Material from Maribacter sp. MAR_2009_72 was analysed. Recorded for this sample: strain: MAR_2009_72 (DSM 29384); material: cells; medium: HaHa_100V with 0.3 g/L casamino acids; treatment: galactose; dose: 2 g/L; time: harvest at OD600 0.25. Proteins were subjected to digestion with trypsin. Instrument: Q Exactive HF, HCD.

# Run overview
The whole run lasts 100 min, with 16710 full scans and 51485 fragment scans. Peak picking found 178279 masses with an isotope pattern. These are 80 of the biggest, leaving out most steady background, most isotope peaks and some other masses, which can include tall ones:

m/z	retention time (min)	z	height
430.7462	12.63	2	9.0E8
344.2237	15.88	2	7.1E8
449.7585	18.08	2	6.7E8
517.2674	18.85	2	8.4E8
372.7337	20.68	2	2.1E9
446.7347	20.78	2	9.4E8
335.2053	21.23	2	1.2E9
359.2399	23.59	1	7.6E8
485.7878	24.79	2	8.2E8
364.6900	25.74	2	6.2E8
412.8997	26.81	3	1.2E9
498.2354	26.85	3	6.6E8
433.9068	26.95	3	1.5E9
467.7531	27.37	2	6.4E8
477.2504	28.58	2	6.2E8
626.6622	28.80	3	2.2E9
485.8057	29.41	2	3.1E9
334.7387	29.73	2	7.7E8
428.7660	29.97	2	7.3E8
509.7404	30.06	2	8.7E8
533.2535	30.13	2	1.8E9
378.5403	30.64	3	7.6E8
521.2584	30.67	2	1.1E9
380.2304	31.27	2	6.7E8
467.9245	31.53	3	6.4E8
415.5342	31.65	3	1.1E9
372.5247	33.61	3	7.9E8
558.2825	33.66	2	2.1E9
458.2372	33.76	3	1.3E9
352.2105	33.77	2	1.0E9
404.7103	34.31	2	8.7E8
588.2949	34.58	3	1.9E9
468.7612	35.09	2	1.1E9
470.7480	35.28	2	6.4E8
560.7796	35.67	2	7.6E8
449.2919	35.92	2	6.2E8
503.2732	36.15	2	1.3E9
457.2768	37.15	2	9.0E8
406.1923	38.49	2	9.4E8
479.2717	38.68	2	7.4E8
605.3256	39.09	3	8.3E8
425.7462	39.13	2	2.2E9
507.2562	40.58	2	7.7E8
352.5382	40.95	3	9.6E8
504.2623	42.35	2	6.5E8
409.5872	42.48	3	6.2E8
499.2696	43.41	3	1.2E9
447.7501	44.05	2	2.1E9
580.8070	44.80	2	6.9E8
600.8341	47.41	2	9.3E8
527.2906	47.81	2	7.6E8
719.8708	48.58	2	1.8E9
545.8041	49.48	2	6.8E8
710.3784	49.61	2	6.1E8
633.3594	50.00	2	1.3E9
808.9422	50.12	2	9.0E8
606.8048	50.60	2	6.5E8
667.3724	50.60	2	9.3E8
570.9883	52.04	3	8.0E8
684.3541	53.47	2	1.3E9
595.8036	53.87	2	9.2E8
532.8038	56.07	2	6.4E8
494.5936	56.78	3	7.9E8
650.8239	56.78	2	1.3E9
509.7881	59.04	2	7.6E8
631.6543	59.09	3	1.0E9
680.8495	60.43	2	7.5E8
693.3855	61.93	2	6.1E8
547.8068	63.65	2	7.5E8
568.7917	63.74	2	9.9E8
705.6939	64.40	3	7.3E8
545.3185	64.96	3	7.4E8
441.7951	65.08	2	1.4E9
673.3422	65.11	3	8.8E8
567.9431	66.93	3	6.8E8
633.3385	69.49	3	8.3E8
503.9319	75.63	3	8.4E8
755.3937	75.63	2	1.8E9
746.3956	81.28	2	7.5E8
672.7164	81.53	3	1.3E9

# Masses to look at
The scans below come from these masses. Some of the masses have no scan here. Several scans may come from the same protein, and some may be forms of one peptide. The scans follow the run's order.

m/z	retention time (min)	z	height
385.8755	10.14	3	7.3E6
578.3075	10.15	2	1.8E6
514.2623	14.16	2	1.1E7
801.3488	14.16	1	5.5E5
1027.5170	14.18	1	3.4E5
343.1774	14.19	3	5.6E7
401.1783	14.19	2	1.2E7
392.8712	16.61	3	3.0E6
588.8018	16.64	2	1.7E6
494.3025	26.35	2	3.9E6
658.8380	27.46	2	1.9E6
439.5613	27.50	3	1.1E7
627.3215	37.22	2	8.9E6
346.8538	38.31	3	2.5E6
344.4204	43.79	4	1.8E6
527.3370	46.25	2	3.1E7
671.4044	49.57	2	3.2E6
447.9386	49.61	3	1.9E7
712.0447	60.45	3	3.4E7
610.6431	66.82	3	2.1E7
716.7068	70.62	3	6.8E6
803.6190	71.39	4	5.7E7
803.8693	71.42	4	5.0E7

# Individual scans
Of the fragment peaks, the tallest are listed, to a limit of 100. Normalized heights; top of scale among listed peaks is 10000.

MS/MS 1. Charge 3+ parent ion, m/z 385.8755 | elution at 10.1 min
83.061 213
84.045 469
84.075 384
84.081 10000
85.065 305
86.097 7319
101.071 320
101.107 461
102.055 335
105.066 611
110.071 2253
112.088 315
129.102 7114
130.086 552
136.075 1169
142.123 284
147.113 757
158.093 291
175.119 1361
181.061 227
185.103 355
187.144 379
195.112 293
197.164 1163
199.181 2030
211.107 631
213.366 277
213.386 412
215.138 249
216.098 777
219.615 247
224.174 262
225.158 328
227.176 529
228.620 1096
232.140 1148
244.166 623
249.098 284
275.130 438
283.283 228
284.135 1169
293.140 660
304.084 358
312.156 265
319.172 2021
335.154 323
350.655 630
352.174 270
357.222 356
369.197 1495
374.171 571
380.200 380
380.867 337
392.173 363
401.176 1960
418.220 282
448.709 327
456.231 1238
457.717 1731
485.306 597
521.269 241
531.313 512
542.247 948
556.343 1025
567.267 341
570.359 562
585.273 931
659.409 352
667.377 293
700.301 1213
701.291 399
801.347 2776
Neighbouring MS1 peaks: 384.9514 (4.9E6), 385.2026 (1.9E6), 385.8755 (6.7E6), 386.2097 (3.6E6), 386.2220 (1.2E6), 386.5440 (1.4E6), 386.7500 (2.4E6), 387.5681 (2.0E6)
Leading candidate: KIITDEHSGR
Conf.: 0.99
From: C4-type zinc ribbon domain-containing protein (SAMN05192540_0260, A0A1H4JD44, Maribacter dokdonensis)
Interpreted peaks:
imm K-NH3 84.081
imm L/I 86.097
y7 801.347
imm H 110.071
int(II-CO) 199.181
y3 319.172
y7(2+) 401.176
y8(2+) 457.717
y1 175.119
y4 456.231
y6 700.301
y5-H2O(2+) 284.135
y2 232.140
y4(2+) 228.620
y5 585.273
y5(2+) 293.140
y6(2+) 350.655
int(II) 227.176
imm E-H2O 84.045
a1 101.107
prec-NH3(3+) 380.200
int(IT-CO) 187.144
y7-H2O(2+) 392.173
y5-H2O 567.267
imm E 102.055
b2-NH3 225.158
y8-H2O(2+) 448.709
imm R-NH3 112.088
y1-NH3 158.093
b2-H2O 224.174
int(IT) 215.138
y4-H2O(2+) 219.615

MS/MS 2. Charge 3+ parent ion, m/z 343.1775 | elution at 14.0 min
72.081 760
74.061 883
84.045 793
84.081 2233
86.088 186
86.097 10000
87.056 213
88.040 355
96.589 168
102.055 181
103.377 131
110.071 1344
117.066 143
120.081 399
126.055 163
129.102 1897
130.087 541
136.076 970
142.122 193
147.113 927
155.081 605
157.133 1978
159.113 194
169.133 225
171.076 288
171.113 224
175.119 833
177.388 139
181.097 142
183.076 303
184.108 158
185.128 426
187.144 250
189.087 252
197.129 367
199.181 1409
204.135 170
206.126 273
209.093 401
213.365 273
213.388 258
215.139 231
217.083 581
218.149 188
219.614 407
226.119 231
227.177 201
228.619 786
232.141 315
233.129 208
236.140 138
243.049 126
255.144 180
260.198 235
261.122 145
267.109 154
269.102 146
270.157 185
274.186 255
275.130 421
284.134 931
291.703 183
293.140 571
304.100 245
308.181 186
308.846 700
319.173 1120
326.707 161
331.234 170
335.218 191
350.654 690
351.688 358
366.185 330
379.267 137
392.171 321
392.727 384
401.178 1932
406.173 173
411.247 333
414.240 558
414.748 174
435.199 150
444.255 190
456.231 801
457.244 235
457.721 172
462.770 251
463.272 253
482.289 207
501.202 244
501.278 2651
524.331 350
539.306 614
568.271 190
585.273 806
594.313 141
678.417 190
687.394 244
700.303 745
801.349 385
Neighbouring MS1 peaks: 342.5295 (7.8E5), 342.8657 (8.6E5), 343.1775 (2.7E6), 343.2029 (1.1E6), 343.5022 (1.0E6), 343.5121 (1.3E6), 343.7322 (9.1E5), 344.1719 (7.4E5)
Compared with scan 1, the neutral mass is about 128.09 Da lighter. The peaks in common include scan 1's y4(2+), y5, y5(2+), y6, y6(2+), y7, y7(2+) and y8(2+).
Leading candidate: IITDEHSGR
Conf.: 0.99
From: C4-type zinc ribbon domain-containing protein (SAMN05192540_0260, A0A1H4JD44, Maribacter dokdonensis)
Interpreted peaks:
imm L/I 86.097
y7(2+) 401.178
a2 199.181
imm H 110.071
y3 319.173
y5-H2O(2+) 284.134
imm T 74.061
y1 175.119
y5 585.273
y4 456.231
imm E-H2O 84.045
y4(2+) 228.619
y6 700.303
y6(2+) 350.654
int(TD) 217.083
y5(2+) 293.140
y4-H2O(2+) 219.614
y7 801.349
int(IT-H2O) 197.129
imm D 88.040
y7-H2O(2+) 392.171
y2 232.141
int(TD-CO) 189.087
int(IT-CO) 187.144
int(IT) 215.139
b2 227.177
imm E 102.055
y8(2+) 457.721
int(EH) 267.109

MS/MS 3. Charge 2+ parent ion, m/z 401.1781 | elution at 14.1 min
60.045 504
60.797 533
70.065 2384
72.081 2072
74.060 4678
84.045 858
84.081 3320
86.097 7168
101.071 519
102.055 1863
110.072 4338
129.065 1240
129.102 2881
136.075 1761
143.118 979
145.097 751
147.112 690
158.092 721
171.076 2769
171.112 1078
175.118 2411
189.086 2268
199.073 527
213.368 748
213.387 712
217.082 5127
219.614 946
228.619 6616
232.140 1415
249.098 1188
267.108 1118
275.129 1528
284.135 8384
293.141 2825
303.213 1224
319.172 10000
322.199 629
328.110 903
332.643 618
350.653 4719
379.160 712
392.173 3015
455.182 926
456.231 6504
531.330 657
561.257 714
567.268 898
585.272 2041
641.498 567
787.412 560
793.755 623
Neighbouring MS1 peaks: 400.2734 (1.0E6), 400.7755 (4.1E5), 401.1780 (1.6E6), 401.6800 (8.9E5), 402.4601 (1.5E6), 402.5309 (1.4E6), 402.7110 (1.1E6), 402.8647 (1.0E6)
Compared with scan 2, the neutral mass is about 226.17 Da lighter. The two peak together, so the shorter may have broken off the longer in the ion source. The peaks in common include scan 2's y1, y2, y3, y4, y4(2+), y5, y5(2+) and y6(2+).
Leading candidate: TDEHSGR
Conf.: 0.99
From: C4-type zinc ribbon domain-containing protein (SAMN05192540_0260, A0A1H4JD44, Maribacter dokdonensis)
Interpreted peaks:
y3 319.172
y5-H2O(2+) 284.135
y4(2+) 228.619
y4 456.231
b2 217.082
y6(2+) 350.653
a1 74.060
imm H 110.072
prec-H2O(2+) 392.173
y5(2+) 293.141
y1 175.118
a2 189.086
y5 585.272
imm E 102.055
y2 232.140
int(EH-H2O) 249.098
int(EH) 267.108
y4-H2O(2+) 219.614
b3-H2O 328.110
imm E-H2O 84.045
y1-NH3 158.092
b2-H2O 199.073
imm S 60.045

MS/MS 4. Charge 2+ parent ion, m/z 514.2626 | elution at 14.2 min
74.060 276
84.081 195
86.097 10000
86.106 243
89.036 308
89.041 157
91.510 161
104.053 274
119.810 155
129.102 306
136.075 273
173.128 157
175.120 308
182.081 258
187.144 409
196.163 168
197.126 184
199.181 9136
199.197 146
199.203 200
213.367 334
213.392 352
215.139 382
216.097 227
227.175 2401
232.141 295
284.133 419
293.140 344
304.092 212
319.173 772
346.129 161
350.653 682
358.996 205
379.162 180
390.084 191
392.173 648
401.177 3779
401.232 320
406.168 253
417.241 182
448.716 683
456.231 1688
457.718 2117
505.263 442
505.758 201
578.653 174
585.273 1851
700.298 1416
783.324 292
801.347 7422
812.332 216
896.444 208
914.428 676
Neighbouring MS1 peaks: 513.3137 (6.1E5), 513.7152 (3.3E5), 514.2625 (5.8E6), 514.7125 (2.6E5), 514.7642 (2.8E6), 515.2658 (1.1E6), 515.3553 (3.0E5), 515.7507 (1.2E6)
Same neutral mass as scan 2, at another charge and at about the same time. Recurring here: that scan's y4, y5, y5(2+), y6, y6(2+), y7, y7(2+) and y8(2+).
Leading candidate: IITDEHSGR
Conf.: 0.99
From: C4-type zinc ribbon domain-containing protein (SAMN05192540_0260, A0A1H4JD44, Maribacter dokdonensis)
Interpreted peaks:
imm L/I 86.097
a2 199.181
y7 801.347
y7(2+) 401.177
b2 227.175
y8(2+) 457.718
y5 585.273
y4 456.231
y6 700.298
y3 319.173
y8-H2O(2+) 448.716
y6(2+) 350.653
y8 914.428
y7-H2O(2+) 392.173
y5-H2O(2+) 284.133
int(IT-CO) 187.144
int(IT) 215.139
y5(2+) 293.140
y1 175.120
y2 232.141
imm T 74.060
int(IT-H2O) 197.126

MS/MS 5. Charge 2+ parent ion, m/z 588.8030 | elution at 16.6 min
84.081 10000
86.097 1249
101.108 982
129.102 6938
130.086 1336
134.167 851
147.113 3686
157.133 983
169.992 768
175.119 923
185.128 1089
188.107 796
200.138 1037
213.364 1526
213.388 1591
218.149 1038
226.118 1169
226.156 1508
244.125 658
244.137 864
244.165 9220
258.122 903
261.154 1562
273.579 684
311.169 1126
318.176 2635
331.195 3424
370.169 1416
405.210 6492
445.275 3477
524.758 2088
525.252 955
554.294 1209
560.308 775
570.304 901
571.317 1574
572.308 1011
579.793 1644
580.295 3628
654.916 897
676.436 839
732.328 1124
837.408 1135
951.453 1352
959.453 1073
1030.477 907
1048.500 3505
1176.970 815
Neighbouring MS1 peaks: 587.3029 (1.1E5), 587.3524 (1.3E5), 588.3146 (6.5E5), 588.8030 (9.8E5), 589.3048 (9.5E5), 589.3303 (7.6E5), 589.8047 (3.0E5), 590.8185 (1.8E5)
Leading candidate: KPNNYDLGGAK
Conf.: 0.99
Interpreted peaks:
imm K-NH3 84.081
y1-H2O 129.102
y1 147.113
prec-NH3(2+) 580.295
y10 1048.500
y5 445.275
y10(2+) 524.758
prec-H2O(2+) 579.793
b2 226.156
y9 951.453
y1-NH3 130.086
imm L/I 86.097
y8 837.408
b6 732.328
b9 959.453
y2 218.149
y2-H2O 200.138
a1 101.108
b10 1030.477
y6 560.308

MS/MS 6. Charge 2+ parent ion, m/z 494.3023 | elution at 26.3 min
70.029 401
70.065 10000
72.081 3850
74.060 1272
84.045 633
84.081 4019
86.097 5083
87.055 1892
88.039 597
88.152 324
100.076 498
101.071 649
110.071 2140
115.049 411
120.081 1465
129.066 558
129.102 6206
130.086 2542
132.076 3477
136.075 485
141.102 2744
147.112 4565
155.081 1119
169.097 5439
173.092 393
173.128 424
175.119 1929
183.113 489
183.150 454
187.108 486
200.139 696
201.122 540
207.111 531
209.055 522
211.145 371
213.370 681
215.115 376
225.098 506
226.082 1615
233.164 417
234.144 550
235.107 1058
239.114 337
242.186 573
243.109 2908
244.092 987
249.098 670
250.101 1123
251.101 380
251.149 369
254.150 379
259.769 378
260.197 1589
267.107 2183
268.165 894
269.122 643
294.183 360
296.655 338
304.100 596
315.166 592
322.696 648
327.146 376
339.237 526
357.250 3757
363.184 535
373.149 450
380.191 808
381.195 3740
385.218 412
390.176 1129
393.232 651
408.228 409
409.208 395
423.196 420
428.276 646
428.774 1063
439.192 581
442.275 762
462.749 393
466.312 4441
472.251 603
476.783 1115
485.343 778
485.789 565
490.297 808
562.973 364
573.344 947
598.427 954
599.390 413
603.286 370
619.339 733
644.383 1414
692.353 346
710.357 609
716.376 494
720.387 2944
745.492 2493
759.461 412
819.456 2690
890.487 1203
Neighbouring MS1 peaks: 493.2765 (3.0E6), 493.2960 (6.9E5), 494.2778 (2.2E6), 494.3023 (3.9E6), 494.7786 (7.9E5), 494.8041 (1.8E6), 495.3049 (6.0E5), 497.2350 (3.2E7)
Leading candidate: NQFLKPIK
Conf.: 0.99
Interpreted peaks:
imm P 70.065
y1-H2O 129.102
imm L/I 86.097
y1 147.112
imm K-NH3 84.081
y3 357.250
b2 243.109
y1-NH3 130.086
y6 745.492
a1 87.055
b2-NH3 226.082
y2 260.197
imm F 120.081
b3 390.176
y5 598.427
y4 485.343
imm Q 101.071
imm Q-NH3 84.045
y2-H2O 242.186
prec-NH3(2+) 485.789
y3-H2O 339.237
b2-H2O 225.098
b3-NH3 373.149
a2 215.115

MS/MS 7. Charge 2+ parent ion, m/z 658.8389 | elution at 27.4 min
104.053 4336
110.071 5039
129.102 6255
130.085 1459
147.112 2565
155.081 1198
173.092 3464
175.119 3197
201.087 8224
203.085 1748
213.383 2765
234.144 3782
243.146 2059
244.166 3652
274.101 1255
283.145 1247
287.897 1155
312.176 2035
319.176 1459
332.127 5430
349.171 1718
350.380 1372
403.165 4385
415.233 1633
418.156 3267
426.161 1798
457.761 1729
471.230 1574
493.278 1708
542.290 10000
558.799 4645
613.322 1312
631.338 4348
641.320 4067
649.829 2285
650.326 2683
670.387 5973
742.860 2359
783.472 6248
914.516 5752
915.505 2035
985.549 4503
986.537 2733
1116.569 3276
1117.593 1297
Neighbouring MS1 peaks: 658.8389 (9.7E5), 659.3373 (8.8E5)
Leading candidate: AEMAMLKPNSPK
Conf.: 0.99
Interpreted peaks:
y5 542.290
b2 201.087
y1-H2O 129.102
y7 783.472
y6 670.387
y8 914.516
b3 332.127
y10(2+) 558.799
y9 985.549
b4 403.165
imm M 104.053
y2 244.166
a2 173.092
prec-NH3(2+) 650.326
y1 147.112
prec-H2O(2+) 649.829
int(MA) 203.085
y8(2+) 457.761
y9(2+) 493.278
y1-NH3 130.085

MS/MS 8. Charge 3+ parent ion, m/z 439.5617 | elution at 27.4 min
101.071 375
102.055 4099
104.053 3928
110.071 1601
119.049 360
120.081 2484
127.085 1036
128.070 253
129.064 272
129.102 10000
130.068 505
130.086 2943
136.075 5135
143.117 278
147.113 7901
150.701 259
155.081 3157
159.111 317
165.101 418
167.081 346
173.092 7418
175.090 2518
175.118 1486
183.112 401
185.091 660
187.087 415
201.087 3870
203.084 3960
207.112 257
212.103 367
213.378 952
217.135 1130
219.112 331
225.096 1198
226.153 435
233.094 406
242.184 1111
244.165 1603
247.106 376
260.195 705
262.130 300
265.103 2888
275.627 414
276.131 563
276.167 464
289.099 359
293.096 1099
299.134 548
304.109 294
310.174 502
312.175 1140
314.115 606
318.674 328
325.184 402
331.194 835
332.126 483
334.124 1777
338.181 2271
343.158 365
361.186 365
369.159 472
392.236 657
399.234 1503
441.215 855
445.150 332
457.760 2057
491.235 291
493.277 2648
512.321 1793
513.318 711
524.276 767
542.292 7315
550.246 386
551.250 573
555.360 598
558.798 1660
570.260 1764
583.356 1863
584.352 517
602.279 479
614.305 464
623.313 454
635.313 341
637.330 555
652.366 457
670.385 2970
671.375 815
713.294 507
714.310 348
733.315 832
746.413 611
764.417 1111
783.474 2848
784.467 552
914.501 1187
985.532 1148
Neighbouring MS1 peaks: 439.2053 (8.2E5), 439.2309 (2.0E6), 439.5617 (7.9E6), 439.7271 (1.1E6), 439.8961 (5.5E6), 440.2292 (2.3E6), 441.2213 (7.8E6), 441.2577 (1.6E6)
Same neutral mass as scan 7, in a different charge state and at about the same time. Recurring here: that scan's y2, y5, y6, y7, y8, y8(2+), y9(2+) and y10(2+).
Leading candidate: AEMAMLKPNSPK
Conf.: 0.99
Interpreted peaks:
y1-H2O 129.102
y1 147.113
a2 173.092
y5 542.292
imm E 102.055
int(MA) 203.084
imm M 104.053
b2 201.087
y6 670.385
y1-NH3 130.086
y7 783.474
y9(2+) 493.277
int(MA-CO) 175.090
y8(2+) 457.760
int(MAM) 334.124
y10(2+) 558.798
y2 244.165
y8 914.501
int(LK) 242.184
y3 331.194
y5-H2O 524.276
int(SP) 185.091
y7(2+) 392.236
b3-H2O 314.115
int(PNS) 299.134
b3 332.126
y11-H2O(2+) 614.305
y11(2+) 623.313
y2-H2O 226.153
int(PN) 212.103
int(SP-H2O) 167.081

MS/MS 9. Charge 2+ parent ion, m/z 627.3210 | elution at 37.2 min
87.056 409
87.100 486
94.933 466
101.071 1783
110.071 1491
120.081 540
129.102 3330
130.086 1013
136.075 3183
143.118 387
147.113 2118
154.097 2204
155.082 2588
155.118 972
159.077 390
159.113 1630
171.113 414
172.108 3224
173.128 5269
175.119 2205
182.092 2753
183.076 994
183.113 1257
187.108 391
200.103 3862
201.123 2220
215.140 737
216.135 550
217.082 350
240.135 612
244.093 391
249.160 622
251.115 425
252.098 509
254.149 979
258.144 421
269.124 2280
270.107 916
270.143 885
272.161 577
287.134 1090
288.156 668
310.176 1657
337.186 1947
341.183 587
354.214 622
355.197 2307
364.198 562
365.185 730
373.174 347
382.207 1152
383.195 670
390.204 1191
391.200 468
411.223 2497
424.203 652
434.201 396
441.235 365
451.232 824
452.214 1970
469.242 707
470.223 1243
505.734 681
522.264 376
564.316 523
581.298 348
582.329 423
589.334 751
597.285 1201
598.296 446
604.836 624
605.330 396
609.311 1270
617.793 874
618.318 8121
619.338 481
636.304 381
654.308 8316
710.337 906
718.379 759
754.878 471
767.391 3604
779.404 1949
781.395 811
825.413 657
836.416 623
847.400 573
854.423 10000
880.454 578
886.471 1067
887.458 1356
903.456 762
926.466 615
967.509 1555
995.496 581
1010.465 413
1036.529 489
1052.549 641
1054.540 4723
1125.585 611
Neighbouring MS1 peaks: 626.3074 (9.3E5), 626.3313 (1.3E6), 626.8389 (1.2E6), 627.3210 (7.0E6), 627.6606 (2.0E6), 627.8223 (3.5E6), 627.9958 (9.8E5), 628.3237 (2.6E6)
Leading candidate: QASISIGGETYK
Conf.: 0.99
Interpreted peaks:
y8 854.423
y6 654.308
prec-H2O(2+) 618.318
int(SI-CO) 173.128
y10 1054.540
b2 200.103
y7 767.391
y1-H2O 129.102
a2 172.108
imm Y 136.075
b2-H2O 182.092
y3 411.223
b3-H2O 269.124
int(SI) 201.123
y1 147.113
a1 101.071
y2 310.176
y9 967.509
int(SI-H2O) 183.113
b5-NH3 470.223
y5 597.285
b4-H2O 382.207
b3 287.134
y1-NH3 130.086
b2-NH3 183.076
int(ASI-H2O) 254.149
b3-NH3 270.107
int(SIS-H2O) 270.143
b5-H2O 469.242
b4-NH3 383.195
int(SIS) 288.156
b9-H2O 825.413
y8-H2O 836.416
int(SIG-H2O) 240.135
y11 1125.585
int(ASI) 272.161
y10-H2O 1036.529
b6-H2O 582.329
int(SIG) 258.144
int(IG) 171.113
int(GGE) 244.093
int(AS) 159.077
int(IG-CO) 143.118
y6-H2O 636.304

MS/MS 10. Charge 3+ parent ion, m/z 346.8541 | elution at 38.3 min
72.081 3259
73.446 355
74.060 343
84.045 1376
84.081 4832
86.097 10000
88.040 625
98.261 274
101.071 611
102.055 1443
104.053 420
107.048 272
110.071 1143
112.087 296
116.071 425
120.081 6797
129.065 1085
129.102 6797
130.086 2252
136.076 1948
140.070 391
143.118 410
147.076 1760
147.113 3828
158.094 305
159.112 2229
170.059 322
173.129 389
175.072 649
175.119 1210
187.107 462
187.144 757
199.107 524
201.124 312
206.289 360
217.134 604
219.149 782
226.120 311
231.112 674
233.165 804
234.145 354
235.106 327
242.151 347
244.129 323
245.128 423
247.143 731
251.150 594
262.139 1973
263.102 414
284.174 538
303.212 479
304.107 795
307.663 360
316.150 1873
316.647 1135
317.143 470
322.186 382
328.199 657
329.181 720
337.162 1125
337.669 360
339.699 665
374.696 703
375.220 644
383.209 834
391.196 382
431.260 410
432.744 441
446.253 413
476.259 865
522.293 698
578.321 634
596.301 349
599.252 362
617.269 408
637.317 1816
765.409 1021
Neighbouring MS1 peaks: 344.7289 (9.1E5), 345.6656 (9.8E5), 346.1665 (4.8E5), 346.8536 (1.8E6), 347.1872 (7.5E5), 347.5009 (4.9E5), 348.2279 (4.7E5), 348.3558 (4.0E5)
Leading candidate: unassigned

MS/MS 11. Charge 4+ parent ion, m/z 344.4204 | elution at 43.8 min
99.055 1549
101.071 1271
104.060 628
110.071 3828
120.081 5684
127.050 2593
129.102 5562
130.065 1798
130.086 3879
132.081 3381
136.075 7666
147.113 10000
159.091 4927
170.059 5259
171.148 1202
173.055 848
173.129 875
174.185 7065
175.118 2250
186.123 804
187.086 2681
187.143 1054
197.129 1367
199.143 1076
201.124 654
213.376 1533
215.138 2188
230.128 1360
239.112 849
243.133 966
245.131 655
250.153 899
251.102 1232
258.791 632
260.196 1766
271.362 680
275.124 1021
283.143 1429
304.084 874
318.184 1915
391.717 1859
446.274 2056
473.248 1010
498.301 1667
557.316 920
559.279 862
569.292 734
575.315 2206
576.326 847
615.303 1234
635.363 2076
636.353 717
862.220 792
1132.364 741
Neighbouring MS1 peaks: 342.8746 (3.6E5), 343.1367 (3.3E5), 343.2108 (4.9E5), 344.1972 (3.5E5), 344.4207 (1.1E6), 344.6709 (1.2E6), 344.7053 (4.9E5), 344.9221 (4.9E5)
Leading candidate: AWGDYFHHTLK
Conf.: 0.98
Interpreted peaks:
y1 147.113
imm Y 136.075
imm F 120.081
y1-H2O 129.102
imm W 159.091
y1-NH3 130.086
imm H 110.071
int(TL) 215.138
y5 635.363
y5(2+) 318.184
y6(2+) 391.717
y2 260.196
y4 498.301
int(TL-H2O) 197.129
a2 230.128
int(TL-CO) 187.143
int(HH) 275.124
y7(2+) 473.248
y9(2+) 559.279
int(HT) 239.112
int(GD) 173.055

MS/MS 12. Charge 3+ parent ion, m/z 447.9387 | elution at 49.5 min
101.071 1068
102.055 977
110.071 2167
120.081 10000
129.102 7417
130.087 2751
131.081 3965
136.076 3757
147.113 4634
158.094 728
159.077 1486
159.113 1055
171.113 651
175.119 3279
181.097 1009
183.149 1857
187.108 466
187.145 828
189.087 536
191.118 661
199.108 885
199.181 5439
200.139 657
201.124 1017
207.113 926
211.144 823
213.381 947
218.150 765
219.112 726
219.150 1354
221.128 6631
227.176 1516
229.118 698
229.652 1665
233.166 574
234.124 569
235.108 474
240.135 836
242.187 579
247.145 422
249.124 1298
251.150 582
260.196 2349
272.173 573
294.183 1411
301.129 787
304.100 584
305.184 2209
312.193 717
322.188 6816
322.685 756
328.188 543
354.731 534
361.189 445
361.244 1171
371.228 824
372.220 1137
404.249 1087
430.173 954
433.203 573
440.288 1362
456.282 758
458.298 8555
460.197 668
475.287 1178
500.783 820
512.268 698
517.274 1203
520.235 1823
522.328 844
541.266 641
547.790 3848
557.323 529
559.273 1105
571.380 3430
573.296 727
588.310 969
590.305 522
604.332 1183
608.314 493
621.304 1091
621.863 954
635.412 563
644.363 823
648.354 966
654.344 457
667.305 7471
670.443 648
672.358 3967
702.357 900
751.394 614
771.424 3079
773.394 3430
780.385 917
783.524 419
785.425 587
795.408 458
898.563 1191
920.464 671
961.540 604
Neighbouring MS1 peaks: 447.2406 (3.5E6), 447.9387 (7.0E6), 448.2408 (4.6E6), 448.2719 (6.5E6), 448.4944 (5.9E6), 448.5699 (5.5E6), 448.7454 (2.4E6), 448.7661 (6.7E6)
Leading candidate: VSEKDLVLPTLK
Conf.: 0.99
Interpreted peaks:
y4 458.298
y1-H2O 129.102
y1 147.113
b6 672.358
y5 571.380
b7 771.424
y1-NH3 130.087
y2 260.196
y4(2+) 229.652
int(LPT-H2O) 294.183
y4-H2O 440.288
y8 898.563
y3 361.244
b5 559.273
a2 159.113
imm E 102.055
y11(2+) 621.863
a6 644.363
int(KDLV) 456.282
int(LPT) 312.193
y6 670.443
b5-H2O 541.266
y2-H2O 242.187
int(DLV) 328.188
b2 187.108
b6-H2O 654.344
Probably co-isolated: SAYEHIKPIFEAVSAK, charge 4, m/z 448.24; its peaks: b2 159.077, y2 218.150, y3 305.184, y4 404.249, y5 475.287, y6 604.332, y7 751.394, y9 961.540

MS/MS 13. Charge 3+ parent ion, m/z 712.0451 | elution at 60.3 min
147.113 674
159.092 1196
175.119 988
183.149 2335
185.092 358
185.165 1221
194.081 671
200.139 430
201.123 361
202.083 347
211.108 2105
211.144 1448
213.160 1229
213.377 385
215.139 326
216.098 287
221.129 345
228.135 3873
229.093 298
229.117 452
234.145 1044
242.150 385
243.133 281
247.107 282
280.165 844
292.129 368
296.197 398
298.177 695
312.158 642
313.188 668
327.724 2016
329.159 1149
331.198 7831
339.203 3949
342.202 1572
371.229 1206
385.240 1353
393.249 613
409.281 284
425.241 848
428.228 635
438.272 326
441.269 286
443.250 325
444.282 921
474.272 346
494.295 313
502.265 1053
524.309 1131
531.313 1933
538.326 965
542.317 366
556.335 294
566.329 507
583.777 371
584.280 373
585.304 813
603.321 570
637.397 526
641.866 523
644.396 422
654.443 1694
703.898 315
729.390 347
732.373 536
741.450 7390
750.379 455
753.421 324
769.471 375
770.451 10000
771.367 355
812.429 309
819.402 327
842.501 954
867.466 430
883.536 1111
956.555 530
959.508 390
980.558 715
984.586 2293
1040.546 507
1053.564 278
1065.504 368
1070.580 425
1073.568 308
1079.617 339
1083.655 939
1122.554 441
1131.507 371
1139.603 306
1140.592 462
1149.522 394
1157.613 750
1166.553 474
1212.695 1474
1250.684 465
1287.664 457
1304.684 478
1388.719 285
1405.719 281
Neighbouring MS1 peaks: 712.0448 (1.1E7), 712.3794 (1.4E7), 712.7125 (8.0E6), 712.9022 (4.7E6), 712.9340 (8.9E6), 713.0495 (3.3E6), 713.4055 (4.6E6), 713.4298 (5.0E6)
Leading candidate: none found
Several fragments fit a peptide of similar m/z: IVEVTIPGVTQLR, charge 2, m/z 712.93; its peaks: y1 175.119, b2 213.160, b3 342.202, b4 441.269, b5 542.317, y7 770.451, y8 883.536, y9 984.586, y10 1083.655, y11 1212.695

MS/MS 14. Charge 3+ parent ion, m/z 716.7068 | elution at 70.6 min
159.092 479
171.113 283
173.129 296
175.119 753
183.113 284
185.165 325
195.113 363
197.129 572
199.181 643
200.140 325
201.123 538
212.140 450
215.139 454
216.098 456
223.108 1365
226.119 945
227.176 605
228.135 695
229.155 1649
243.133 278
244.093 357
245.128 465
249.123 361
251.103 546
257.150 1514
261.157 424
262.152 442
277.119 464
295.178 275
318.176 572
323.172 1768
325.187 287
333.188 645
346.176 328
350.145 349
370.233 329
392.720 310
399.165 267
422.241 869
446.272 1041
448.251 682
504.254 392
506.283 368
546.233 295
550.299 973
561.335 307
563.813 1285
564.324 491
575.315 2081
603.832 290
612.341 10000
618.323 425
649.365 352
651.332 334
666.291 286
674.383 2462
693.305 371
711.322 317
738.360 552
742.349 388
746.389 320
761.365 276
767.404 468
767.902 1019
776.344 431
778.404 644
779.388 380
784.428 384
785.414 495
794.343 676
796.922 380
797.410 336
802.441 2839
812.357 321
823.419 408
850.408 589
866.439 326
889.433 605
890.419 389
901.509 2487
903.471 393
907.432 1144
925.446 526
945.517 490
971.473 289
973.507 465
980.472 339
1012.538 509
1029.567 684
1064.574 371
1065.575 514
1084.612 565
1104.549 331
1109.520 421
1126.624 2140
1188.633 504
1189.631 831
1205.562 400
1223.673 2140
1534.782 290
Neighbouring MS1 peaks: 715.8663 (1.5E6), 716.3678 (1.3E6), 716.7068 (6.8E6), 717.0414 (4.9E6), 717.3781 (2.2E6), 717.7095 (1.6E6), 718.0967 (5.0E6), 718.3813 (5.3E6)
Leading candidate: GASGGSFFTIPPQVQVEIASR
Conf.: 0.99
From: C4-type zinc ribbon domain-containing protein (SAMN05192540_0260, A0A1H4JD44, Maribacter dokdonensis)
Interpreted peaks:
y11(2+) 612.341
y7 802.441
y8 901.509
y6 674.383
y10 1126.624
y11 1223.673
y5 575.315
int(PPQ) 323.172
y10(2+) 563.813
b10-H2O 907.432
y4 446.272
int(PPQVQ) 550.299
int(PQ) 226.119
int(PPQV) 422.241
y1 175.119
int(QV) 228.135
y9 1029.567
b9-H2O 794.343
y3 333.188
int(TI-H2O) 197.129
b10 925.446
y9-NH3 1012.538
y7-NH3 785.414
y2-NH3 245.128
b3 216.098
int(TI) 215.139
y2 262.152
y7-H2O 784.428
b8-H2O 693.305
y9-H2O(2+) 506.283
int(PP) 195.113
int(FT) 249.123
int(PPQVQV) 649.365
int(QV-CO) 200.140
b9 812.357
y7-H2O(2+) 392.720
b7-H2O 546.233
y11-NH3(2+) 603.832
int(PQV) 325.187
int(EI) 243.133
b6-H2O 399.165

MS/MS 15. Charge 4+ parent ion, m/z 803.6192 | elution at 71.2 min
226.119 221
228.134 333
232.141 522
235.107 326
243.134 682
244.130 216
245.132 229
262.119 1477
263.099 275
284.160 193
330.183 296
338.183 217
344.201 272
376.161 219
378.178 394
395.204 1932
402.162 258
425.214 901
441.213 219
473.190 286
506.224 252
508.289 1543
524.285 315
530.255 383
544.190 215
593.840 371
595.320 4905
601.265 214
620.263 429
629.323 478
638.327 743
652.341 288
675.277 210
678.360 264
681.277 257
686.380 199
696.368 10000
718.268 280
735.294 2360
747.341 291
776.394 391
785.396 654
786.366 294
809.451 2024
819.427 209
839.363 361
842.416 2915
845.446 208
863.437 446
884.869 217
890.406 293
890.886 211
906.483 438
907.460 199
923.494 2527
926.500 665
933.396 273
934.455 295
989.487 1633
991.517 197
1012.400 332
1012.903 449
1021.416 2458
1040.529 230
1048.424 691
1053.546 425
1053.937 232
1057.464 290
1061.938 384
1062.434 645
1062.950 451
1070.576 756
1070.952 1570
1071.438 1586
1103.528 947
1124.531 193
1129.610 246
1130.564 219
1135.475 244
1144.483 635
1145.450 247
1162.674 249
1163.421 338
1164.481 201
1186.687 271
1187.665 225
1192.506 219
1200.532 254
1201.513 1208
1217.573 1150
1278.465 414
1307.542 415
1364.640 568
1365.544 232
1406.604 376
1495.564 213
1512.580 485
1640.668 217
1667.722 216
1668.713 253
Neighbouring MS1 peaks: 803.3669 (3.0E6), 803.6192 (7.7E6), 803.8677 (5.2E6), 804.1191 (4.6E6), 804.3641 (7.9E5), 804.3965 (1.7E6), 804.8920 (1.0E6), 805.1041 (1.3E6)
Leading candidate: FDDKNDPTDDDSFKQGTDVFNITSLYGR as its M+1 isotope
Conf.: 0.99
Interpreted peaks:
y6 696.368
y5 595.320
y8 923.494
b18(2+) 1021.416
b6 735.294
y7 809.451
y3 395.204
b19(2+) 1070.952
y4 508.289
int(FN) 262.119
b21(2+) 1201.513
b9 1048.424
b19-NH3(2+) 1062.434
b20(2+) 1144.483
y2 232.141
b13 1512.580
b18-NH3(2+) 1012.903
b5 620.263
y9-NH3 1053.546
b11 1278.465
y3-NH3 378.178
b19-H2O(2+) 1061.938
int(NI) 228.134
b18-H2O(2+) 1012.400
a2 235.107
b6-NH3 718.268
b2 263.099
b8 933.396
y6-H2O 678.360
int(QGTD) 402.162
b18(3+) 681.277
b4 506.224
b10-H2O 1145.450
b20-H2O(2+) 1135.475
b21-H2O(2+) 1192.506
b15(2+) 884.869
b14 1640.668
int(DK) 244.130
int(PTDDD) 544.190
b13-NH3 1495.564

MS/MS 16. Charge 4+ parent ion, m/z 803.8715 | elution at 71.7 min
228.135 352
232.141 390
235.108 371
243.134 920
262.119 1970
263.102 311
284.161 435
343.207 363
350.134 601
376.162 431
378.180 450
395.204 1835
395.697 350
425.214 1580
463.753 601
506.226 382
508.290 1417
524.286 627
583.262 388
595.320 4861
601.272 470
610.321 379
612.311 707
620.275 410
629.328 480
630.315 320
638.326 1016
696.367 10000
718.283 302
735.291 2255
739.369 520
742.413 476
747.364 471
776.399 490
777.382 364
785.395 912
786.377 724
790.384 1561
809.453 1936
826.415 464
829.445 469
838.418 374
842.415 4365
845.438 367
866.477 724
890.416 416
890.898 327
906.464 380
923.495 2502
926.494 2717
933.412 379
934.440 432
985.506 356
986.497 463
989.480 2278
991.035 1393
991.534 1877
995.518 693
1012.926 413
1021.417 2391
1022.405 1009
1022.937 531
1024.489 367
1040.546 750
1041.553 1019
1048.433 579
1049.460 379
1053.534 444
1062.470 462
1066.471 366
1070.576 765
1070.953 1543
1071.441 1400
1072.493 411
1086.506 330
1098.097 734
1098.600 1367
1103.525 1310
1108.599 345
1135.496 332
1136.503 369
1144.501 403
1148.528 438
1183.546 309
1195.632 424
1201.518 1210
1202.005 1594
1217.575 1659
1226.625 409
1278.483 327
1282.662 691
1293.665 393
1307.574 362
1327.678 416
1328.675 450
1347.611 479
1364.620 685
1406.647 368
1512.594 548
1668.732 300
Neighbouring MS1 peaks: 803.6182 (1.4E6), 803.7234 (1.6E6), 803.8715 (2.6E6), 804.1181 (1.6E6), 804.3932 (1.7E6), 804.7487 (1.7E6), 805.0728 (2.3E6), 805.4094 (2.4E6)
Leading candidate: FDDKNDPTDDDSFKQGTDVFNITSLYGR as its M+2 isotope
Conf.: 0.99
Interpreted peaks:
y6 696.367
y5 595.320
y8 923.495
b18(2+) 1021.417
b6 735.291
int(FN) 262.119
y7 809.453
y3 395.204
b19(2+) 1070.953
y4 508.290
b21(2+) 1201.518
y9 1070.576
a3 350.134
b9 1048.433
b13 1512.594
y3-NH3 378.180
y9-NH3 1053.534
b5 620.275
b20(2+) 1144.501
y2 232.141
b4 506.226
y8-NH3 906.464
b8 933.412
a2 235.108
y18(2+) 1024.489
y14-NH3(2+) 777.382
int(NI) 228.135
b20-H2O(2+) 1135.496
b11 1278.483
b2 263.102

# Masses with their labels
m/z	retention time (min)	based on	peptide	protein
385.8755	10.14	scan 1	KIITDEHSGR	C4-type zinc ribbon domain-containing protein (A0A1H4JD44)
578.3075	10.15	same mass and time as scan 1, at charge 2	KIITDEHSGR	C4-type zinc ribbon domain-containing protein (A0A1H4JD44)
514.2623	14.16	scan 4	IITDEHSGR	C4-type zinc ribbon domain-containing protein (A0A1H4JD44)
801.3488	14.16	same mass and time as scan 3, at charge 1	TDEHSGR	C4-type zinc ribbon domain-containing protein (A0A1H4JD44)
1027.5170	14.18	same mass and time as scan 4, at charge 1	IITDEHSGR	C4-type zinc ribbon domain-containing protein (A0A1H4JD44)
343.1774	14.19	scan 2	IITDEHSGR	C4-type zinc ribbon domain-containing protein (A0A1H4JD44)
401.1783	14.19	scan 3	TDEHSGR	C4-type zinc ribbon domain-containing protein (A0A1H4JD44)
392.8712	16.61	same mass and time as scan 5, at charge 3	KPNNYDLGGAK	-
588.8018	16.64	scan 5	KPNNYDLGGAK	-
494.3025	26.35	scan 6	NQFLKPIK	-
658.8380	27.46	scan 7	AEMAMLKPNSPK	-
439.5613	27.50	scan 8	AEMAMLKPNSPK	-
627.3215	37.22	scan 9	QASISIGGETYK	-
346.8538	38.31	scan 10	unknown	-
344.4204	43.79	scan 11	AWGDYFHHTLK	-
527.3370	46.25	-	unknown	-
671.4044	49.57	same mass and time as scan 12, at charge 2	VSEKDLVLPTLK	-
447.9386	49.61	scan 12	VSEKDLVLPTLK	-
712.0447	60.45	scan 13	unknown	-
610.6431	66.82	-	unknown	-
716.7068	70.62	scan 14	GASGGSFFTIPPQVQVEIASR	C4-type zinc ribbon domain-containing protein (A0A1H4JD44)
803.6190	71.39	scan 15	FDDKNDPTDDDSFKQGTDVFNITSLYGR as its M+1 isotope	-
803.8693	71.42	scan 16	FDDKNDPTDDDSFKQGTDVFNITSLYGR as its M+2 isotope	-

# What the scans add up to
- Scans 1, 2, 3, 4 and 14: 4 peptides of C4-type zinc ribbon domain-containing protein (SAMN05192540_0260, A0A1H4JD44, Maribacter dokdonensis). These scans cover residues 206-226 and 228-237 of its 259 residues.